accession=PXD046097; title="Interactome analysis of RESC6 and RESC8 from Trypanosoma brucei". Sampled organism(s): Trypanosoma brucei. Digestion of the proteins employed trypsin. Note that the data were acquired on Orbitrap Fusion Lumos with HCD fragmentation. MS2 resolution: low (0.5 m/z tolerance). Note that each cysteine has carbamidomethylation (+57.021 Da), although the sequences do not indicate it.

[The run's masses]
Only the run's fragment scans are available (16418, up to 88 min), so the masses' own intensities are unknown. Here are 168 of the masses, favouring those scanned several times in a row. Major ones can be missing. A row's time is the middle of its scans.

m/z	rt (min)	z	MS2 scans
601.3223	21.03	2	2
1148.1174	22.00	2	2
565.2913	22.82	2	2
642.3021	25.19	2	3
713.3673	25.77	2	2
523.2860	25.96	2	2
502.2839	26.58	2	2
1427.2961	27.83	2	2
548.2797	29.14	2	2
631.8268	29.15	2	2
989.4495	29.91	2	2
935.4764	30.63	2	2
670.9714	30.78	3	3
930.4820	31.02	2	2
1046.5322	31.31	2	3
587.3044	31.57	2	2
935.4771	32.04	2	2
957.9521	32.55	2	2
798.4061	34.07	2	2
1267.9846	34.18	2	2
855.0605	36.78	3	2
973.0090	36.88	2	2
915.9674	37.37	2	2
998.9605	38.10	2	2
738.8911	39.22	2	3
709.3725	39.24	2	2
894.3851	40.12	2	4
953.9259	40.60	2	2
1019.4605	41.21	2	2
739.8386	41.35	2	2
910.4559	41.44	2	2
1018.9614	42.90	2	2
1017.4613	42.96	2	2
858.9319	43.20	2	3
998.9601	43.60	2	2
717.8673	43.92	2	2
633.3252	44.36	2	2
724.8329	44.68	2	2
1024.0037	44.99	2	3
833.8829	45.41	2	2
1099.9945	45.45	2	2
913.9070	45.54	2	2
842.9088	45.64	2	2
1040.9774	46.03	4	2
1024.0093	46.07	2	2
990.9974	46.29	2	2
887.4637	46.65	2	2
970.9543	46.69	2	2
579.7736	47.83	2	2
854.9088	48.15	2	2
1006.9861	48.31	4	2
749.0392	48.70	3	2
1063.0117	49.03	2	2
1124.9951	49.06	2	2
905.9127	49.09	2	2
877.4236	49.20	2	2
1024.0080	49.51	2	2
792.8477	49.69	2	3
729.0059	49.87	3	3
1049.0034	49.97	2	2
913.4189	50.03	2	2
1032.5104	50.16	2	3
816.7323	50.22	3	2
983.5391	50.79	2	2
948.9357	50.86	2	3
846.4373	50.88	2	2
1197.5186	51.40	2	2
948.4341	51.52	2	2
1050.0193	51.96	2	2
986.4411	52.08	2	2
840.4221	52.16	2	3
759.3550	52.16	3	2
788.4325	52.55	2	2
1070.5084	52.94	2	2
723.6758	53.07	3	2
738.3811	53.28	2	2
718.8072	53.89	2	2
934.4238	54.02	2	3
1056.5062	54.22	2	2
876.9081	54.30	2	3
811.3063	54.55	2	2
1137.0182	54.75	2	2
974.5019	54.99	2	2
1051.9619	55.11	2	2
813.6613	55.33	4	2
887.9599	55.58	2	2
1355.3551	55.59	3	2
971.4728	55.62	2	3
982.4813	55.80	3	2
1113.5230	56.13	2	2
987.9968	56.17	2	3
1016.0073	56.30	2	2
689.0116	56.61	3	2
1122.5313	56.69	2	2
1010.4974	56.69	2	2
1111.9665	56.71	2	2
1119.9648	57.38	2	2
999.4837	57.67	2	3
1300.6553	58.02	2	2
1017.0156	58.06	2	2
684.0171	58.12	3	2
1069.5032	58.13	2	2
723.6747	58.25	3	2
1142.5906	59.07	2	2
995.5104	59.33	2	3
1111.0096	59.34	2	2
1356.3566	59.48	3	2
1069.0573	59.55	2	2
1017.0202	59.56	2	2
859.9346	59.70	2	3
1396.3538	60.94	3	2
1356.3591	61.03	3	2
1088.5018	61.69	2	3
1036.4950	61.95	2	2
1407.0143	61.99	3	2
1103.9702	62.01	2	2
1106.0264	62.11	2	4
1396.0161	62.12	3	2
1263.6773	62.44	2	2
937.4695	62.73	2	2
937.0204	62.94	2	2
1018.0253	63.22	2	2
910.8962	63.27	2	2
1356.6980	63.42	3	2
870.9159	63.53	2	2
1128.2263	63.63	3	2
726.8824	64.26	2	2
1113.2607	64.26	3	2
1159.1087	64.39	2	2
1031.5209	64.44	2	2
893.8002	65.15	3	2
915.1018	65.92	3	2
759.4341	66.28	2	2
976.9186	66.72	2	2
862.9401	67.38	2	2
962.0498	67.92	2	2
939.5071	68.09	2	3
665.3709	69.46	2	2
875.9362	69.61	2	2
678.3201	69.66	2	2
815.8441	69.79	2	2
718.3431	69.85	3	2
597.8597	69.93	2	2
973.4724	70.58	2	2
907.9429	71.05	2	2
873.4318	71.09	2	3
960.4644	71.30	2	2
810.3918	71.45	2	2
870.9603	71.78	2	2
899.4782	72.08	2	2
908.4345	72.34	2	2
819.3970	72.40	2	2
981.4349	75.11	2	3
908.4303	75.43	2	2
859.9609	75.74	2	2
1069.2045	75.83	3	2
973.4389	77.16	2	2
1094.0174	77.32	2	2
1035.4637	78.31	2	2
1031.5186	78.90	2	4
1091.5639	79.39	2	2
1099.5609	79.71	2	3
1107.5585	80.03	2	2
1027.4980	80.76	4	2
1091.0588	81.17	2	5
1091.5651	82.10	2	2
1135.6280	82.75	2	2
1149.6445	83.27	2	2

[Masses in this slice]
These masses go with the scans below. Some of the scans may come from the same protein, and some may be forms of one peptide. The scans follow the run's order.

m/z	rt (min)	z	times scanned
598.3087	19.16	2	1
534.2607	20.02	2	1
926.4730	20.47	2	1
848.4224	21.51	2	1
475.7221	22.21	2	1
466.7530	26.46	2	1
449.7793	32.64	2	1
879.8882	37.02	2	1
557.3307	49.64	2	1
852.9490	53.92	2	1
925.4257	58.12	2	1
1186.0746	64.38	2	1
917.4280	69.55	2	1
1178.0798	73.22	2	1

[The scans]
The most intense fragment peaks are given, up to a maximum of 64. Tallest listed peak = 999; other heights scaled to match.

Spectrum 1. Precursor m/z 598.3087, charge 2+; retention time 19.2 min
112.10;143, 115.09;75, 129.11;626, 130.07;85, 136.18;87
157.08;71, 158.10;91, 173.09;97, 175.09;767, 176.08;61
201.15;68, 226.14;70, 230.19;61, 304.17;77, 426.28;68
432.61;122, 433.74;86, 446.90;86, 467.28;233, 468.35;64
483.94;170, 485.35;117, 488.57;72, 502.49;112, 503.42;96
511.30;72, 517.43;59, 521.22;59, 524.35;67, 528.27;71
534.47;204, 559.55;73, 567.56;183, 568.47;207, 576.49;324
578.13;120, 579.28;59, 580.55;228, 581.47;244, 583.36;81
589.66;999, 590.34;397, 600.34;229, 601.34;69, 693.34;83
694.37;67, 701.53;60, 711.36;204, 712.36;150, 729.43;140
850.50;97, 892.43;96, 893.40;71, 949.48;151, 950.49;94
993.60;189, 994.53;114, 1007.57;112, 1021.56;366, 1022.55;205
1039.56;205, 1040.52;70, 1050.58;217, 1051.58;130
Peak identities: 175.09 (y1), 304.17 (y2), 467.28 (y3), 711.36 (y5), 483.94 (y7(2+)), 534.47 (y8(2+)), 230.19 (b2), 485.35 (b4), 600.34 (b5), 729.43 (b6), 892.43 (b7), 446.90 (b7(2+)), 1021.56 (b8), 511.30 (b8(2+)), 157.08 (y1-18), 158.10 (y1-17), 693.34 (y5-18), 949.48 (y7-17), 1050.58 (y8-17), 583.36 (b5-17), 701.53 (a6), 589.66 (prec-18(2+)), 136.18 (immonium Y), 601.34 (b5+i), 893.40 (b7+i), 950.49 (y7-17+i), 1022.55 (b8+i), 1051.58 (y8-17+i)
Hits:
#1 KTVRDEYER [99%]
Protein: Kinteoplast poly(A) polymerase complex 1 subunit (Tb11.01.7510, Q381K1)

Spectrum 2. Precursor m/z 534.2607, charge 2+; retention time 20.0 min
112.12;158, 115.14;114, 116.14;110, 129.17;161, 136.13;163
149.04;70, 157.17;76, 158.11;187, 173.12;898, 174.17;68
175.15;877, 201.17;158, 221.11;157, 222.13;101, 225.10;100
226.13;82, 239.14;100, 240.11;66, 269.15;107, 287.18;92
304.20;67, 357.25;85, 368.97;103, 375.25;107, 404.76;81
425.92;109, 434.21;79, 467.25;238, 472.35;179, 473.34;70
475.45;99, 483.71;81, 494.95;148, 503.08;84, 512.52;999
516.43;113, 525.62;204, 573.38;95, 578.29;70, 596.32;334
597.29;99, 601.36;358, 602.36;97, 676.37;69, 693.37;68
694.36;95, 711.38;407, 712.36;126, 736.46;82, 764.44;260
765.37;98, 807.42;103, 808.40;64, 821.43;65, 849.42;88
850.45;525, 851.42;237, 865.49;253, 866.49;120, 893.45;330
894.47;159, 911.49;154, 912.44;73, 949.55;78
Compared with scan 1, this peptide measures about 128.10 Da lighter. The peaks in common include scan 1's y1, y2, y3 and y5. Shifted by that mass: that scan's b4 to 357.25 (b3 here), b5 to 472.35 (b4 here), b6 to 601.36 (b5 here), b7 to 764.44 (b6 here), b8 to 893.45 (b7 here).
Peak identities: 175.15 (y1), 304.20 (y2), 467.25 (y3), 596.32 (y4), 711.38 (y5), 434.21 (y6(2+)), 201.17 (b2), 357.25 (b3), 472.35 (b4), 601.36 (b5), 764.44 (b6), 893.45 (b7), 157.17 (y1-18), 158.11 (y1-17), 287.18 (y2-17), 578.29 (y4-18), 693.37 (y5-18), 694.36 (y5-17), 849.42 (y6-18), 850.45 (y6-17), 949.55 (y7-17), 173.12 (a2), 573.38 (a5), 736.46 (a6), 865.49 (a7), 136.13 (immonium Y), 473.34 (b4+i), 597.29 (y4+i), 602.36 (b5+i), 712.36 (y5+i), 765.37 (b6+i), 851.42 (y6-17+i), 894.47 (b7+i)
Hits:
#1 TVRDEYER [99%]
Protein: Kinteoplast poly(A) polymerase complex 1 subunit (Tb11.01.7510, Q381K1)

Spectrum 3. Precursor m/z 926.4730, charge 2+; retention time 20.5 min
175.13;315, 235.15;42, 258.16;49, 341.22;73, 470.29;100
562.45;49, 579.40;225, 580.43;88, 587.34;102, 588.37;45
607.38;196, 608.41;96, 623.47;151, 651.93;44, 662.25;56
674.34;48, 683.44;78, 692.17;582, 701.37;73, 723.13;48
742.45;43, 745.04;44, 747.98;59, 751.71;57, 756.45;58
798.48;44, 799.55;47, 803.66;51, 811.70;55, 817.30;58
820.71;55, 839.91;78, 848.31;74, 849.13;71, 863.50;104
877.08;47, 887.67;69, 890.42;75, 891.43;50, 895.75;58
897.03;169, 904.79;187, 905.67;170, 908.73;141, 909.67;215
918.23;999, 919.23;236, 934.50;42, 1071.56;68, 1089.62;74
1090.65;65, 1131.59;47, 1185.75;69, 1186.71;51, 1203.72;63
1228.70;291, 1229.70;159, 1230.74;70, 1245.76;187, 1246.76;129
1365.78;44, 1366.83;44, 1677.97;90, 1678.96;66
Peak identities: 175.13 (y1), 587.34 (y4), 817.30 (y6), 1245.76 (y10), 623.47 (y10(2+)), 692.17 (y11(2+)), 756.45 (y12(2+)), 877.08 (y14(2+)), 341.22 (b3), 470.29 (b4), 607.38 (b5), 934.50 (b8), 1677.97 (b14), 799.55 (y6-18), 1131.59 (y9-17), 1228.70 (y10-17), 579.40 (a5), 588.37 (y4+i), 608.41 (b5+i), 1229.70 (y10-17+i), 1246.76 (y10+i), 1678.96 (b14+i)
Hits:
#1 VLQEHPTETTEQQRR [99%]
Protein: Kinteoplast poly(A) polymerase complex 1 subunit (Tb11.01.7510, Q381K1)

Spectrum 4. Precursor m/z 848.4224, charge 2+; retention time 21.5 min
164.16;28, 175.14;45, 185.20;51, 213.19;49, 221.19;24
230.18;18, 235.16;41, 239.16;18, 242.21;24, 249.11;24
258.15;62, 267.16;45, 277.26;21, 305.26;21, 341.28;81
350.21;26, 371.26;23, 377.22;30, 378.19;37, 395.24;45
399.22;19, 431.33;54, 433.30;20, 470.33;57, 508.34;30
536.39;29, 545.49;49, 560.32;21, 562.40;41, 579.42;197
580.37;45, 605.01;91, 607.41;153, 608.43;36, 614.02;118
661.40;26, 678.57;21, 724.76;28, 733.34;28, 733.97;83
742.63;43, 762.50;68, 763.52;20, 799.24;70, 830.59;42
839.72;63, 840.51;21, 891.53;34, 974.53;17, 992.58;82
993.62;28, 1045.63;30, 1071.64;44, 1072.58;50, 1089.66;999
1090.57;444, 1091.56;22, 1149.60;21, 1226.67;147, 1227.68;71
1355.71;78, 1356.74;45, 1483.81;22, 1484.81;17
Compared with scan 3, the neutral mass is about 156.10 Da lighter. The peaks in common include scan 3's b3, b4, b5 and y1. Shifted by that mass, divided by the ion's charge: that scan's y4 to 431.33 (y3 here), y6 to 661.40 (y5 here), y10 to 1089.66 (y9 here), y10(2+) to 545.49 (y9(2+) here), y11(2+) to 614.02 (y10(2+) here).
Peak identities: 175.14 (y1), 431.33 (y3), 560.32 (y4), 661.40 (y5), 762.50 (y6), 891.53 (y7), 992.58 (y8), 1089.66 (y9), 545.49 (y9(2+)), 1226.67 (y10), 614.02 (y10(2+)), 1355.71 (y11), 678.57 (y11(2+)), 1483.81 (y12), 213.19 (b2), 341.28 (b3), 470.33 (b4), 607.41 (b5), 974.53 (y8-18), 1071.64 (y9-18), 1072.58 (y9-17), 605.01 (y10-18(2+)), 185.20 (a2), 579.42 (a5), 608.43 (b5+i), 763.52 (y6+i), 993.62 (y8+i), 1090.57 (y9+i), 1227.68 (y10+i), 1356.74 (y11+i), 1484.81 (y12+i)
Hits:
#1 VLQEHPTETTEQQR [99%]
Protein: Kinteoplast poly(A) polymerase complex 1 subunit (Tb11.01.7510, Q381K1)

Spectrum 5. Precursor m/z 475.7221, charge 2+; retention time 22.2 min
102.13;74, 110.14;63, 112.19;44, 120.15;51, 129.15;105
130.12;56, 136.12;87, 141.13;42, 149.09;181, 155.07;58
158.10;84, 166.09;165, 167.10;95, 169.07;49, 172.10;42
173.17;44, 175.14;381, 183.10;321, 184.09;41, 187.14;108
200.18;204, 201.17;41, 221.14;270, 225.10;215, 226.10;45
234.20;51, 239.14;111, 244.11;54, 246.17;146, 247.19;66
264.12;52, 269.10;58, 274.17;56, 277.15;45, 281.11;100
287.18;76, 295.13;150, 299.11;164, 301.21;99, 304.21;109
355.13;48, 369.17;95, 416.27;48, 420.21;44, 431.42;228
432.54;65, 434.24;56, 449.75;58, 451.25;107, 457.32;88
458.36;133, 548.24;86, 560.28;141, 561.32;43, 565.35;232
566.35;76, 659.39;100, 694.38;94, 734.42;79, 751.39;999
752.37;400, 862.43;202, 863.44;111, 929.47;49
Peak identities: 175.14 (y1), 304.21 (y2), 451.25 (y3), 565.35 (y4), 694.38 (y5), 751.39 (y6), 200.18 (b2), 158.10 (y1-17), 287.18 (y2-17), 434.24 (y3-17), 548.24 (y4-17), 734.42 (y6-17), 862.43 (y7-17), 431.42 (y7-18(2+)), 183.10 (b2-17), 239.14 (b3-18), 369.17 (b4-17), 172.10 (a2), 120.15 (immonium F), 566.35 (y4+i), 752.37 (y6+i), 863.44 (y7-17+i)
Hits:
#1 AQGENFER [99%]
Protein: Kinteoplast poly(A) polymerase complex 1 subunit (Tb11.01.7510, Q381K1)

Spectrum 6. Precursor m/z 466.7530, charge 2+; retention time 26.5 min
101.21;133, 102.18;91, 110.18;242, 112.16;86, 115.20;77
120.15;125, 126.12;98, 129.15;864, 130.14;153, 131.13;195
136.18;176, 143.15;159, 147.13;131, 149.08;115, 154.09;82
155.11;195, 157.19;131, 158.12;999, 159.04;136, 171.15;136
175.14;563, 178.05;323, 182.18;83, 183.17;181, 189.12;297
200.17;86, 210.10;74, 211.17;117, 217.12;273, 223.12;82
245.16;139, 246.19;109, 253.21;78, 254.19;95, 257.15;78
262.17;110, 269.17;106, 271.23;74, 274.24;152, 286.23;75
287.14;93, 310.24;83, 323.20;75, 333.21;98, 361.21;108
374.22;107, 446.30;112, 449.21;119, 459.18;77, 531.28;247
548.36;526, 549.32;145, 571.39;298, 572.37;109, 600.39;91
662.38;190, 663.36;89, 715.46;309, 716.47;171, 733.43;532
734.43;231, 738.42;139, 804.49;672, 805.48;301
Peak identities: 175.14 (y1), 548.36 (y4), 662.38 (y5), 733.43 (y6), 804.49 (y7), 200.17 (b2), 271.23 (b3), 157.19 (y1-18), 158.12 (y1-17), 286.23 (y2-18), 531.28 (y4-17), 182.18 (b2-18), 183.17 (b2-17), 253.21 (b3-18), 254.19 (b3-17), 101.21 (a1), 120.15 (immonium F), 549.32 (y4+i), 663.36 (y5+i), 734.43 (y6+i), 805.48 (y7+i)
Hits:
#1 KAANPFER [99%]
Protein: Kinteoplast poly(A) polymerase complex 1 subunit (Tb11.01.7510, Q381K1)

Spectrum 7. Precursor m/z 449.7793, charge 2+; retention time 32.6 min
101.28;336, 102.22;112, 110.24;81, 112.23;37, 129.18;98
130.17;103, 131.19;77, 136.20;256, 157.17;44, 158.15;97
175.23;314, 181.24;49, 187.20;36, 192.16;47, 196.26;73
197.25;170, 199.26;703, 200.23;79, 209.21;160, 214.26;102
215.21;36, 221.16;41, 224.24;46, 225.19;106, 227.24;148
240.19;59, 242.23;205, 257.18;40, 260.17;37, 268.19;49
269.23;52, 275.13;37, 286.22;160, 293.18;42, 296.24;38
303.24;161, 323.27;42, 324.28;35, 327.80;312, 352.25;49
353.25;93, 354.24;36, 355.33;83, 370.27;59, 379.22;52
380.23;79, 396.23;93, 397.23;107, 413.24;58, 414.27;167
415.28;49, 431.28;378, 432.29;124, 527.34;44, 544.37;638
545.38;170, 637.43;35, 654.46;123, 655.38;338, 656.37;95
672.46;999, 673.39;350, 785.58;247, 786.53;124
Peak identities: 175.23 (y1), 303.24 (y2), 431.28 (y3), 544.37 (y4), 672.46 (y5), 785.58 (y6), 227.24 (b2), 355.33 (b3), 157.17 (y1-18), 158.15 (y1-17), 286.22 (y2-17), 413.24 (y3-18), 414.27 (y3-17), 527.34 (y4-17), 654.46 (y5-18), 655.38 (y5-17), 209.21 (b2-18), 199.26 (a2), 415.28 (y3-17+i), 432.29 (y3+i), 545.38 (y4+i), 656.37 (y5-17+i), 673.39 (y5+i), 786.53 (y6+i)
Hits:
#1 LLQIQQR [99%]
Protein: Kinteoplast poly(A) polymerase complex 1 subunit (Tb11.01.7510, Q381K1)

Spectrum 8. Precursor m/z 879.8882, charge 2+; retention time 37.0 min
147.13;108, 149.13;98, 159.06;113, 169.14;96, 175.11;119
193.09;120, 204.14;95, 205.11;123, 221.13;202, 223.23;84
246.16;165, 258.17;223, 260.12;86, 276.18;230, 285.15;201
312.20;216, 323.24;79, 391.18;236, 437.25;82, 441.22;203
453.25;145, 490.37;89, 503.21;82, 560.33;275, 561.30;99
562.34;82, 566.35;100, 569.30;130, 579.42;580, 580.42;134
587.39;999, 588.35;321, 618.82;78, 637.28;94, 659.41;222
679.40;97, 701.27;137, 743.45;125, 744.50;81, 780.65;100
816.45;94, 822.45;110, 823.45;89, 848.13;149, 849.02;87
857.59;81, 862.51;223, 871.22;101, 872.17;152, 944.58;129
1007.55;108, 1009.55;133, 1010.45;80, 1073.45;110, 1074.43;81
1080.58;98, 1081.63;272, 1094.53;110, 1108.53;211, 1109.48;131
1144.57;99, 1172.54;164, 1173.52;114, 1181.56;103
Peak identities: 147.13 (y1), 276.18 (y2), 391.18 (y3), 490.37 (y4), 587.39 (y5), 743.45 (y7), 285.15 (b2), 701.27 (b6), 1073.45 (b9), 1172.54 (b10), 258.17 (y2-18), 569.30 (y5-18), 159.06 (immonium W), 588.35 (y5+i), 1074.43 (b9+i), 1173.52 (b10+i)
Hits:
#1 HM(ox)TDAEWEGVPVDEK [99%]
Protein: Kinteoplast poly(A) polymerase complex 1 subunit (Tb11.01.7510, Q381K1)

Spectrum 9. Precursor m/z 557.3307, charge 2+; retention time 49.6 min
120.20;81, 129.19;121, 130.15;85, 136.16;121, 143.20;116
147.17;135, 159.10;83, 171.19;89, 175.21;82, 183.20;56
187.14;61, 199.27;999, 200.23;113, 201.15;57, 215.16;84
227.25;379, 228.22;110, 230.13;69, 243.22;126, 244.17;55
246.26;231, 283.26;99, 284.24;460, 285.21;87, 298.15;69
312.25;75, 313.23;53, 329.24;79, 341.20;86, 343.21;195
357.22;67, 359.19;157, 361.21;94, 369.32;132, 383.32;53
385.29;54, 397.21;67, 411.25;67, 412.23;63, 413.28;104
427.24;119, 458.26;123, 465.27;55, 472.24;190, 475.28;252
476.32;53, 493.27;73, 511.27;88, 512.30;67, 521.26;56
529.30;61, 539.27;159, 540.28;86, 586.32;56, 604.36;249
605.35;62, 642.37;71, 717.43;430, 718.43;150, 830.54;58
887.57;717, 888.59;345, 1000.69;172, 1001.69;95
Peak identities: 147.17 (y1), 246.26 (y2), 361.21 (y3), 475.28 (y4), 604.36 (y5), 717.43 (y6), 359.19 (y6(2+)), 830.54 (y7), 887.57 (y8), 1000.69 (y9), 227.25 (b2), 284.24 (b3), 397.21 (b4), 129.19 (y1-18), 343.21 (y3-18), 458.26 (y4-17), 586.32 (y5-18), 199.27 (a2), 369.32 (a4), 476.32 (y4+i), 605.35 (y5+i), 718.43 (y6+i), 888.59 (y8+i), 1001.69 (y9+i)
Hits:
#1 ILGIIENDVK [99%]
Protein: Kinteoplast poly(A) polymerase complex 1 subunit (Tb11.01.7510, Q381K1)

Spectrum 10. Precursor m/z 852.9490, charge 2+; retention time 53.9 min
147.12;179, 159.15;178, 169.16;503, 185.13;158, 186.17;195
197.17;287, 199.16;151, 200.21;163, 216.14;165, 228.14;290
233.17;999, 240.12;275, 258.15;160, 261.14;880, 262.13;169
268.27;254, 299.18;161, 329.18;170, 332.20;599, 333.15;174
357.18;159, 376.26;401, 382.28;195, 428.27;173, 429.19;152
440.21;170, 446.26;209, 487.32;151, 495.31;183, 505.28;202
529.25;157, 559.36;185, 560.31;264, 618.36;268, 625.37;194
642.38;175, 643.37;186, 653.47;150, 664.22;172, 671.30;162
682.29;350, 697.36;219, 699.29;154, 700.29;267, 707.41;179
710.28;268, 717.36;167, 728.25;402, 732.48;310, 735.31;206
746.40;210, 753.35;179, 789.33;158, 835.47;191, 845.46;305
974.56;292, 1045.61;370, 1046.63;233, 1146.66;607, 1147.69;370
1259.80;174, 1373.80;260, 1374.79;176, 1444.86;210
Peak identities: 147.12 (y1), 376.26 (y3), 505.28 (y4), 618.36 (y5), 732.48 (y6), 845.46 (y7), 974.56 (y8), 1045.61 (y9), 1146.66 (y10), 1259.80 (y11), 1373.80 (y12), 1444.86 (y13), 261.14 (b2), 332.20 (b3), 446.26 (b4), 559.36 (b5), 258.15 (y2-17), 487.32 (y4-18), 428.27 (b4-18), 642.38 (b6-18), 643.37 (b6-17), 233.17 (a2), 1046.63 (y9+i), 1147.69 (y10+i), 1374.79 (y12+i)
Hits:
#1 M(ox)LANLTAELNLETQK [99%]
Protein: Kinteoplast poly(A) polymerase complex 1 subunit (Tb11.01.7510, Q381K1)

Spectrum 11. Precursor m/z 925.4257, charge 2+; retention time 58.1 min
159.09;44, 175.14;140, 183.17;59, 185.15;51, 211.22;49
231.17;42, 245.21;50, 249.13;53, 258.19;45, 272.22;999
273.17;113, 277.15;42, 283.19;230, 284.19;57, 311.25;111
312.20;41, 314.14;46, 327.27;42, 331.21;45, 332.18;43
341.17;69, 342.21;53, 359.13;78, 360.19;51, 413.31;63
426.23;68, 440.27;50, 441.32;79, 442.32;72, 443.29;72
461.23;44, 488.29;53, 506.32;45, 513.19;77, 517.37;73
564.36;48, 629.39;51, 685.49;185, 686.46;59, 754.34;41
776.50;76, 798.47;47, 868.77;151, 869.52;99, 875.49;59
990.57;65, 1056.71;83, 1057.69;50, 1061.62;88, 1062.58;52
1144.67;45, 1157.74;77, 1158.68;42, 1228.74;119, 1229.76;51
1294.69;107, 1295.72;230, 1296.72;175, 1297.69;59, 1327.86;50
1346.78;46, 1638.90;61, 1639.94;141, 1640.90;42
Peak identities: 175.14 (y1), 272.22 (y2), 629.39 (y5), 776.50 (y6), 875.49 (y7), 990.57 (y8), 1061.62 (y9), 311.25 (b2), 440.27 (b3), 283.19 (a2), 1062.58 (y9+i)
Hits:
#1 YFETTM(ox)ADVFELDPR [99%]
Protein: Kinteoplast poly(A) polymerase complex 1 subunit (Tb11.01.7510, Q381K1)

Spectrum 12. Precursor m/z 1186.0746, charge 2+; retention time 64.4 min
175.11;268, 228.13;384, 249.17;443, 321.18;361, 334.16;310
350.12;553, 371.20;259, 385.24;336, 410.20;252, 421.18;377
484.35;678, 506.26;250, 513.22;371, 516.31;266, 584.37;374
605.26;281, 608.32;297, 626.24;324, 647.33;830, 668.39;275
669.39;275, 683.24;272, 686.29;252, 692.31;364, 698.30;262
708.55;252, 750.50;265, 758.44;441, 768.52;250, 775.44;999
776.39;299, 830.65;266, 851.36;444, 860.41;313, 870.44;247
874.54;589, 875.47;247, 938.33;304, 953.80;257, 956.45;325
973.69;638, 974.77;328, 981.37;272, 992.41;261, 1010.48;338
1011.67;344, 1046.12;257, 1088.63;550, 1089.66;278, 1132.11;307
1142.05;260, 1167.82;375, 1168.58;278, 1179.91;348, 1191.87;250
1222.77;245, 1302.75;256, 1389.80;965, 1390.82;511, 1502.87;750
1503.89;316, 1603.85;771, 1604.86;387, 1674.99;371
Peak identities: 321.18 (y3), 484.35 (y4), 647.33 (y5), 775.44 (y6), 874.54 (y7), 973.69 (y8), 1088.63 (y9), 1302.75 (y11), 1389.80 (y12), 1502.87 (y13), 1603.85 (y14), 1674.99 (y15), 626.24 (b5), 768.52 (b7), 758.44 (y6-17), 608.32 (b5-18), 750.50 (b7-18), 851.36 (b8-18), 249.17 (a2), 776.39 (y6+i), 875.47 (y7+i), 974.77 (y8+i), 1089.66 (y9+i), 1390.82 (y12+i), 1503.89 (y13+i), 1604.86 (y14+i)
Hits:
#1 LYSM(ox)DAATLSTLDVVQYYSSK [99%]
Protein: Kinteoplast poly(A) polymerase complex 1 subunit (Tb11.01.7510, Q381K1)

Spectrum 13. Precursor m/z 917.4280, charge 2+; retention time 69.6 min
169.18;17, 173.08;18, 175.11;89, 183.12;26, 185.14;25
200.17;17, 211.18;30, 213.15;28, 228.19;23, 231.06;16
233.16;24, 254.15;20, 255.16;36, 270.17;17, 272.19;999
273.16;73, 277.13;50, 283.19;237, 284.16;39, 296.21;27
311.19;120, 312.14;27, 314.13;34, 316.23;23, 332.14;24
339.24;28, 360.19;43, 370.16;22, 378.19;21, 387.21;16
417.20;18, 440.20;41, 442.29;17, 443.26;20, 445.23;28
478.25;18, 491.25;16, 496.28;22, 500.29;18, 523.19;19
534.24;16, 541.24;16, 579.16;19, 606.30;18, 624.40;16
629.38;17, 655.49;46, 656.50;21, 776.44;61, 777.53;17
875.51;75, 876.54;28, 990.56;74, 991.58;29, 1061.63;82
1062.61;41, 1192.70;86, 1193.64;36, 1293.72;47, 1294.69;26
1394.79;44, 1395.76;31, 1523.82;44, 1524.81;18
Compared with scan 11, the neutral mass is about 16.00 Da lighter. Shared peaks include scan 11's b3, y1, y2, y5, y6, y7, y8 and y9.
Peak identities: 175.11 (y1), 272.19 (y2), 387.21 (y3), 629.38 (y5), 776.44 (y6), 875.51 (y7), 990.56 (y8), 1061.63 (y9), 1192.70 (y10), 1293.72 (y11), 1394.79 (y12), 1523.82 (y13), 311.19 (b2), 440.20 (b3), 541.24 (b4), 255.16 (y2-17), 370.16 (y3-17), 283.19 (a2), 777.53 (y6+i), 876.54 (y7+i), 991.58 (y8+i), 1062.61 (y9+i), 1193.64 (y10+i), 1294.69 (y11+i), 1395.76 (y12+i), 1524.81 (y13+i)
Hits:
#1 YFETTMADVFELDPR [99%]
Protein: Kinteoplast poly(A) polymerase complex 1 subunit (Tb11.01.7510, Q381K1)

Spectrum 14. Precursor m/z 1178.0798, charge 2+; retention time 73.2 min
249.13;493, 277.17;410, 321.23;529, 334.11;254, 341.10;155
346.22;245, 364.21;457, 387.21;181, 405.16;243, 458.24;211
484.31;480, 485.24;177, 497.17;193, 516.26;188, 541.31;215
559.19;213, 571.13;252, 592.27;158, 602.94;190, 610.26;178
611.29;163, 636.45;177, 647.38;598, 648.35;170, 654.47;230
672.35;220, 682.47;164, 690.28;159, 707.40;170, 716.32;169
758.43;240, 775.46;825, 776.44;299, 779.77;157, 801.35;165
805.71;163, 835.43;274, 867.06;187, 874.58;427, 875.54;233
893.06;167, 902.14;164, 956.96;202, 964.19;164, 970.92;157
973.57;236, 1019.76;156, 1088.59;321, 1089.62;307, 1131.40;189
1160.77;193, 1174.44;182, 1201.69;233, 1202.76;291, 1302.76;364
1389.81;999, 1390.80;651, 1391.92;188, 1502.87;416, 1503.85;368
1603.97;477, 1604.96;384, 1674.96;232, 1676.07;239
Compared with scan 12, this peptide measures about 15.99 Da lighter. Recurring here: scan 12's y7, y8, y9, y11, y12, y13, y14 and y15. Moved by the same mass: that scan's b5 to 610.26.
Peak identities: 321.23 (y3), 484.31 (y4), 647.38 (y5), 775.46 (y6), 874.58 (y7), 973.57 (y8), 1088.59 (y9), 1201.69 (y10), 1302.76 (y11), 1389.81 (y12), 1502.87 (y13), 1603.97 (y14), 1674.96 (y15), 277.17 (b2), 364.21 (b3), 610.26 (b5), 758.43 (y6-17), 346.22 (b3-18), 592.27 (b5-18), 835.43 (b8-18), 249.13 (a2), 485.24 (y4+i), 648.35 (y5+i), 776.44 (y6+i), 875.54 (y7+i), 1390.80 (y12+i), 1503.85 (y13+i), 1604.96 (y14+i), 1676.07 (y15+i)
Hits:
#1 LYSMDAATLSTLDVVQYYSSK [99%]
Protein: Kinteoplast poly(A) polymerase complex 1 subunit (Tb11.01.7510, Q381K1)

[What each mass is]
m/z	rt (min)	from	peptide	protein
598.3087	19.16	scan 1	KTVRDEYER	Kinteoplast poly(A) polymerase complex 1 subunit (Q381K1)
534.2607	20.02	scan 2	TVRDEYER	Kinteoplast poly(A) polymerase complex 1 subunit (Q381K1)
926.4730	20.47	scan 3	VLQEHPTETTEQQRR	Kinteoplast poly(A) polymerase complex 1 subunit (Q381K1)
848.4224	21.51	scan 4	VLQEHPTETTEQQR	Kinteoplast poly(A) polymerase complex 1 subunit (Q381K1)
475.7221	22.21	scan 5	AQGENFER	Kinteoplast poly(A) polymerase complex 1 subunit (Q381K1)
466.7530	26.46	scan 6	KAANPFER	Kinteoplast poly(A) polymerase complex 1 subunit (Q381K1)
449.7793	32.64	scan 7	LLQIQQR	Kinteoplast poly(A) polymerase complex 1 subunit (Q381K1)
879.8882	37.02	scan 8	HM(ox)TDAEWEGVPVDEK	Kinteoplast poly(A) polymerase complex 1 subunit (Q381K1)
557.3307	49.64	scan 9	ILGIIENDVK	Kinteoplast poly(A) polymerase complex 1 subunit (Q381K1)
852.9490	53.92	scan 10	M(ox)LANLTAELNLETQK	Kinteoplast poly(A) polymerase complex 1 subunit (Q381K1)
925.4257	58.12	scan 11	YFETTM(ox)ADVFELDPR	Kinteoplast poly(A) polymerase complex 1 subunit (Q381K1)
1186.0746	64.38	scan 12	LYSM(ox)DAATLSTLDVVQYYSSK	Kinteoplast poly(A) polymerase complex 1 subunit (Q381K1)
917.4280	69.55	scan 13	YFETTMADVFELDPR	Kinteoplast poly(A) polymerase complex 1 subunit (Q381K1)
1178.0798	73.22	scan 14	LYSMDAATLSTLDVVQYYSSK	Kinteoplast poly(A) polymerase complex 1 subunit (Q381K1)

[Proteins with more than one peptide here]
- Scans 1, 2, 3, 4, 5, 6, 7, 8, 9, 10, 11, 12, 13 and 14: 12 peptides of Kinteoplast poly(A) polymerase complex 1 subunit (Tb11.01.7510, Q381K1). These scans cover residues 40-47, 87-101, 111-125, 127-150, 219-233, 353-373, 403-409, 618-627 and 672-679 of its 754 residues.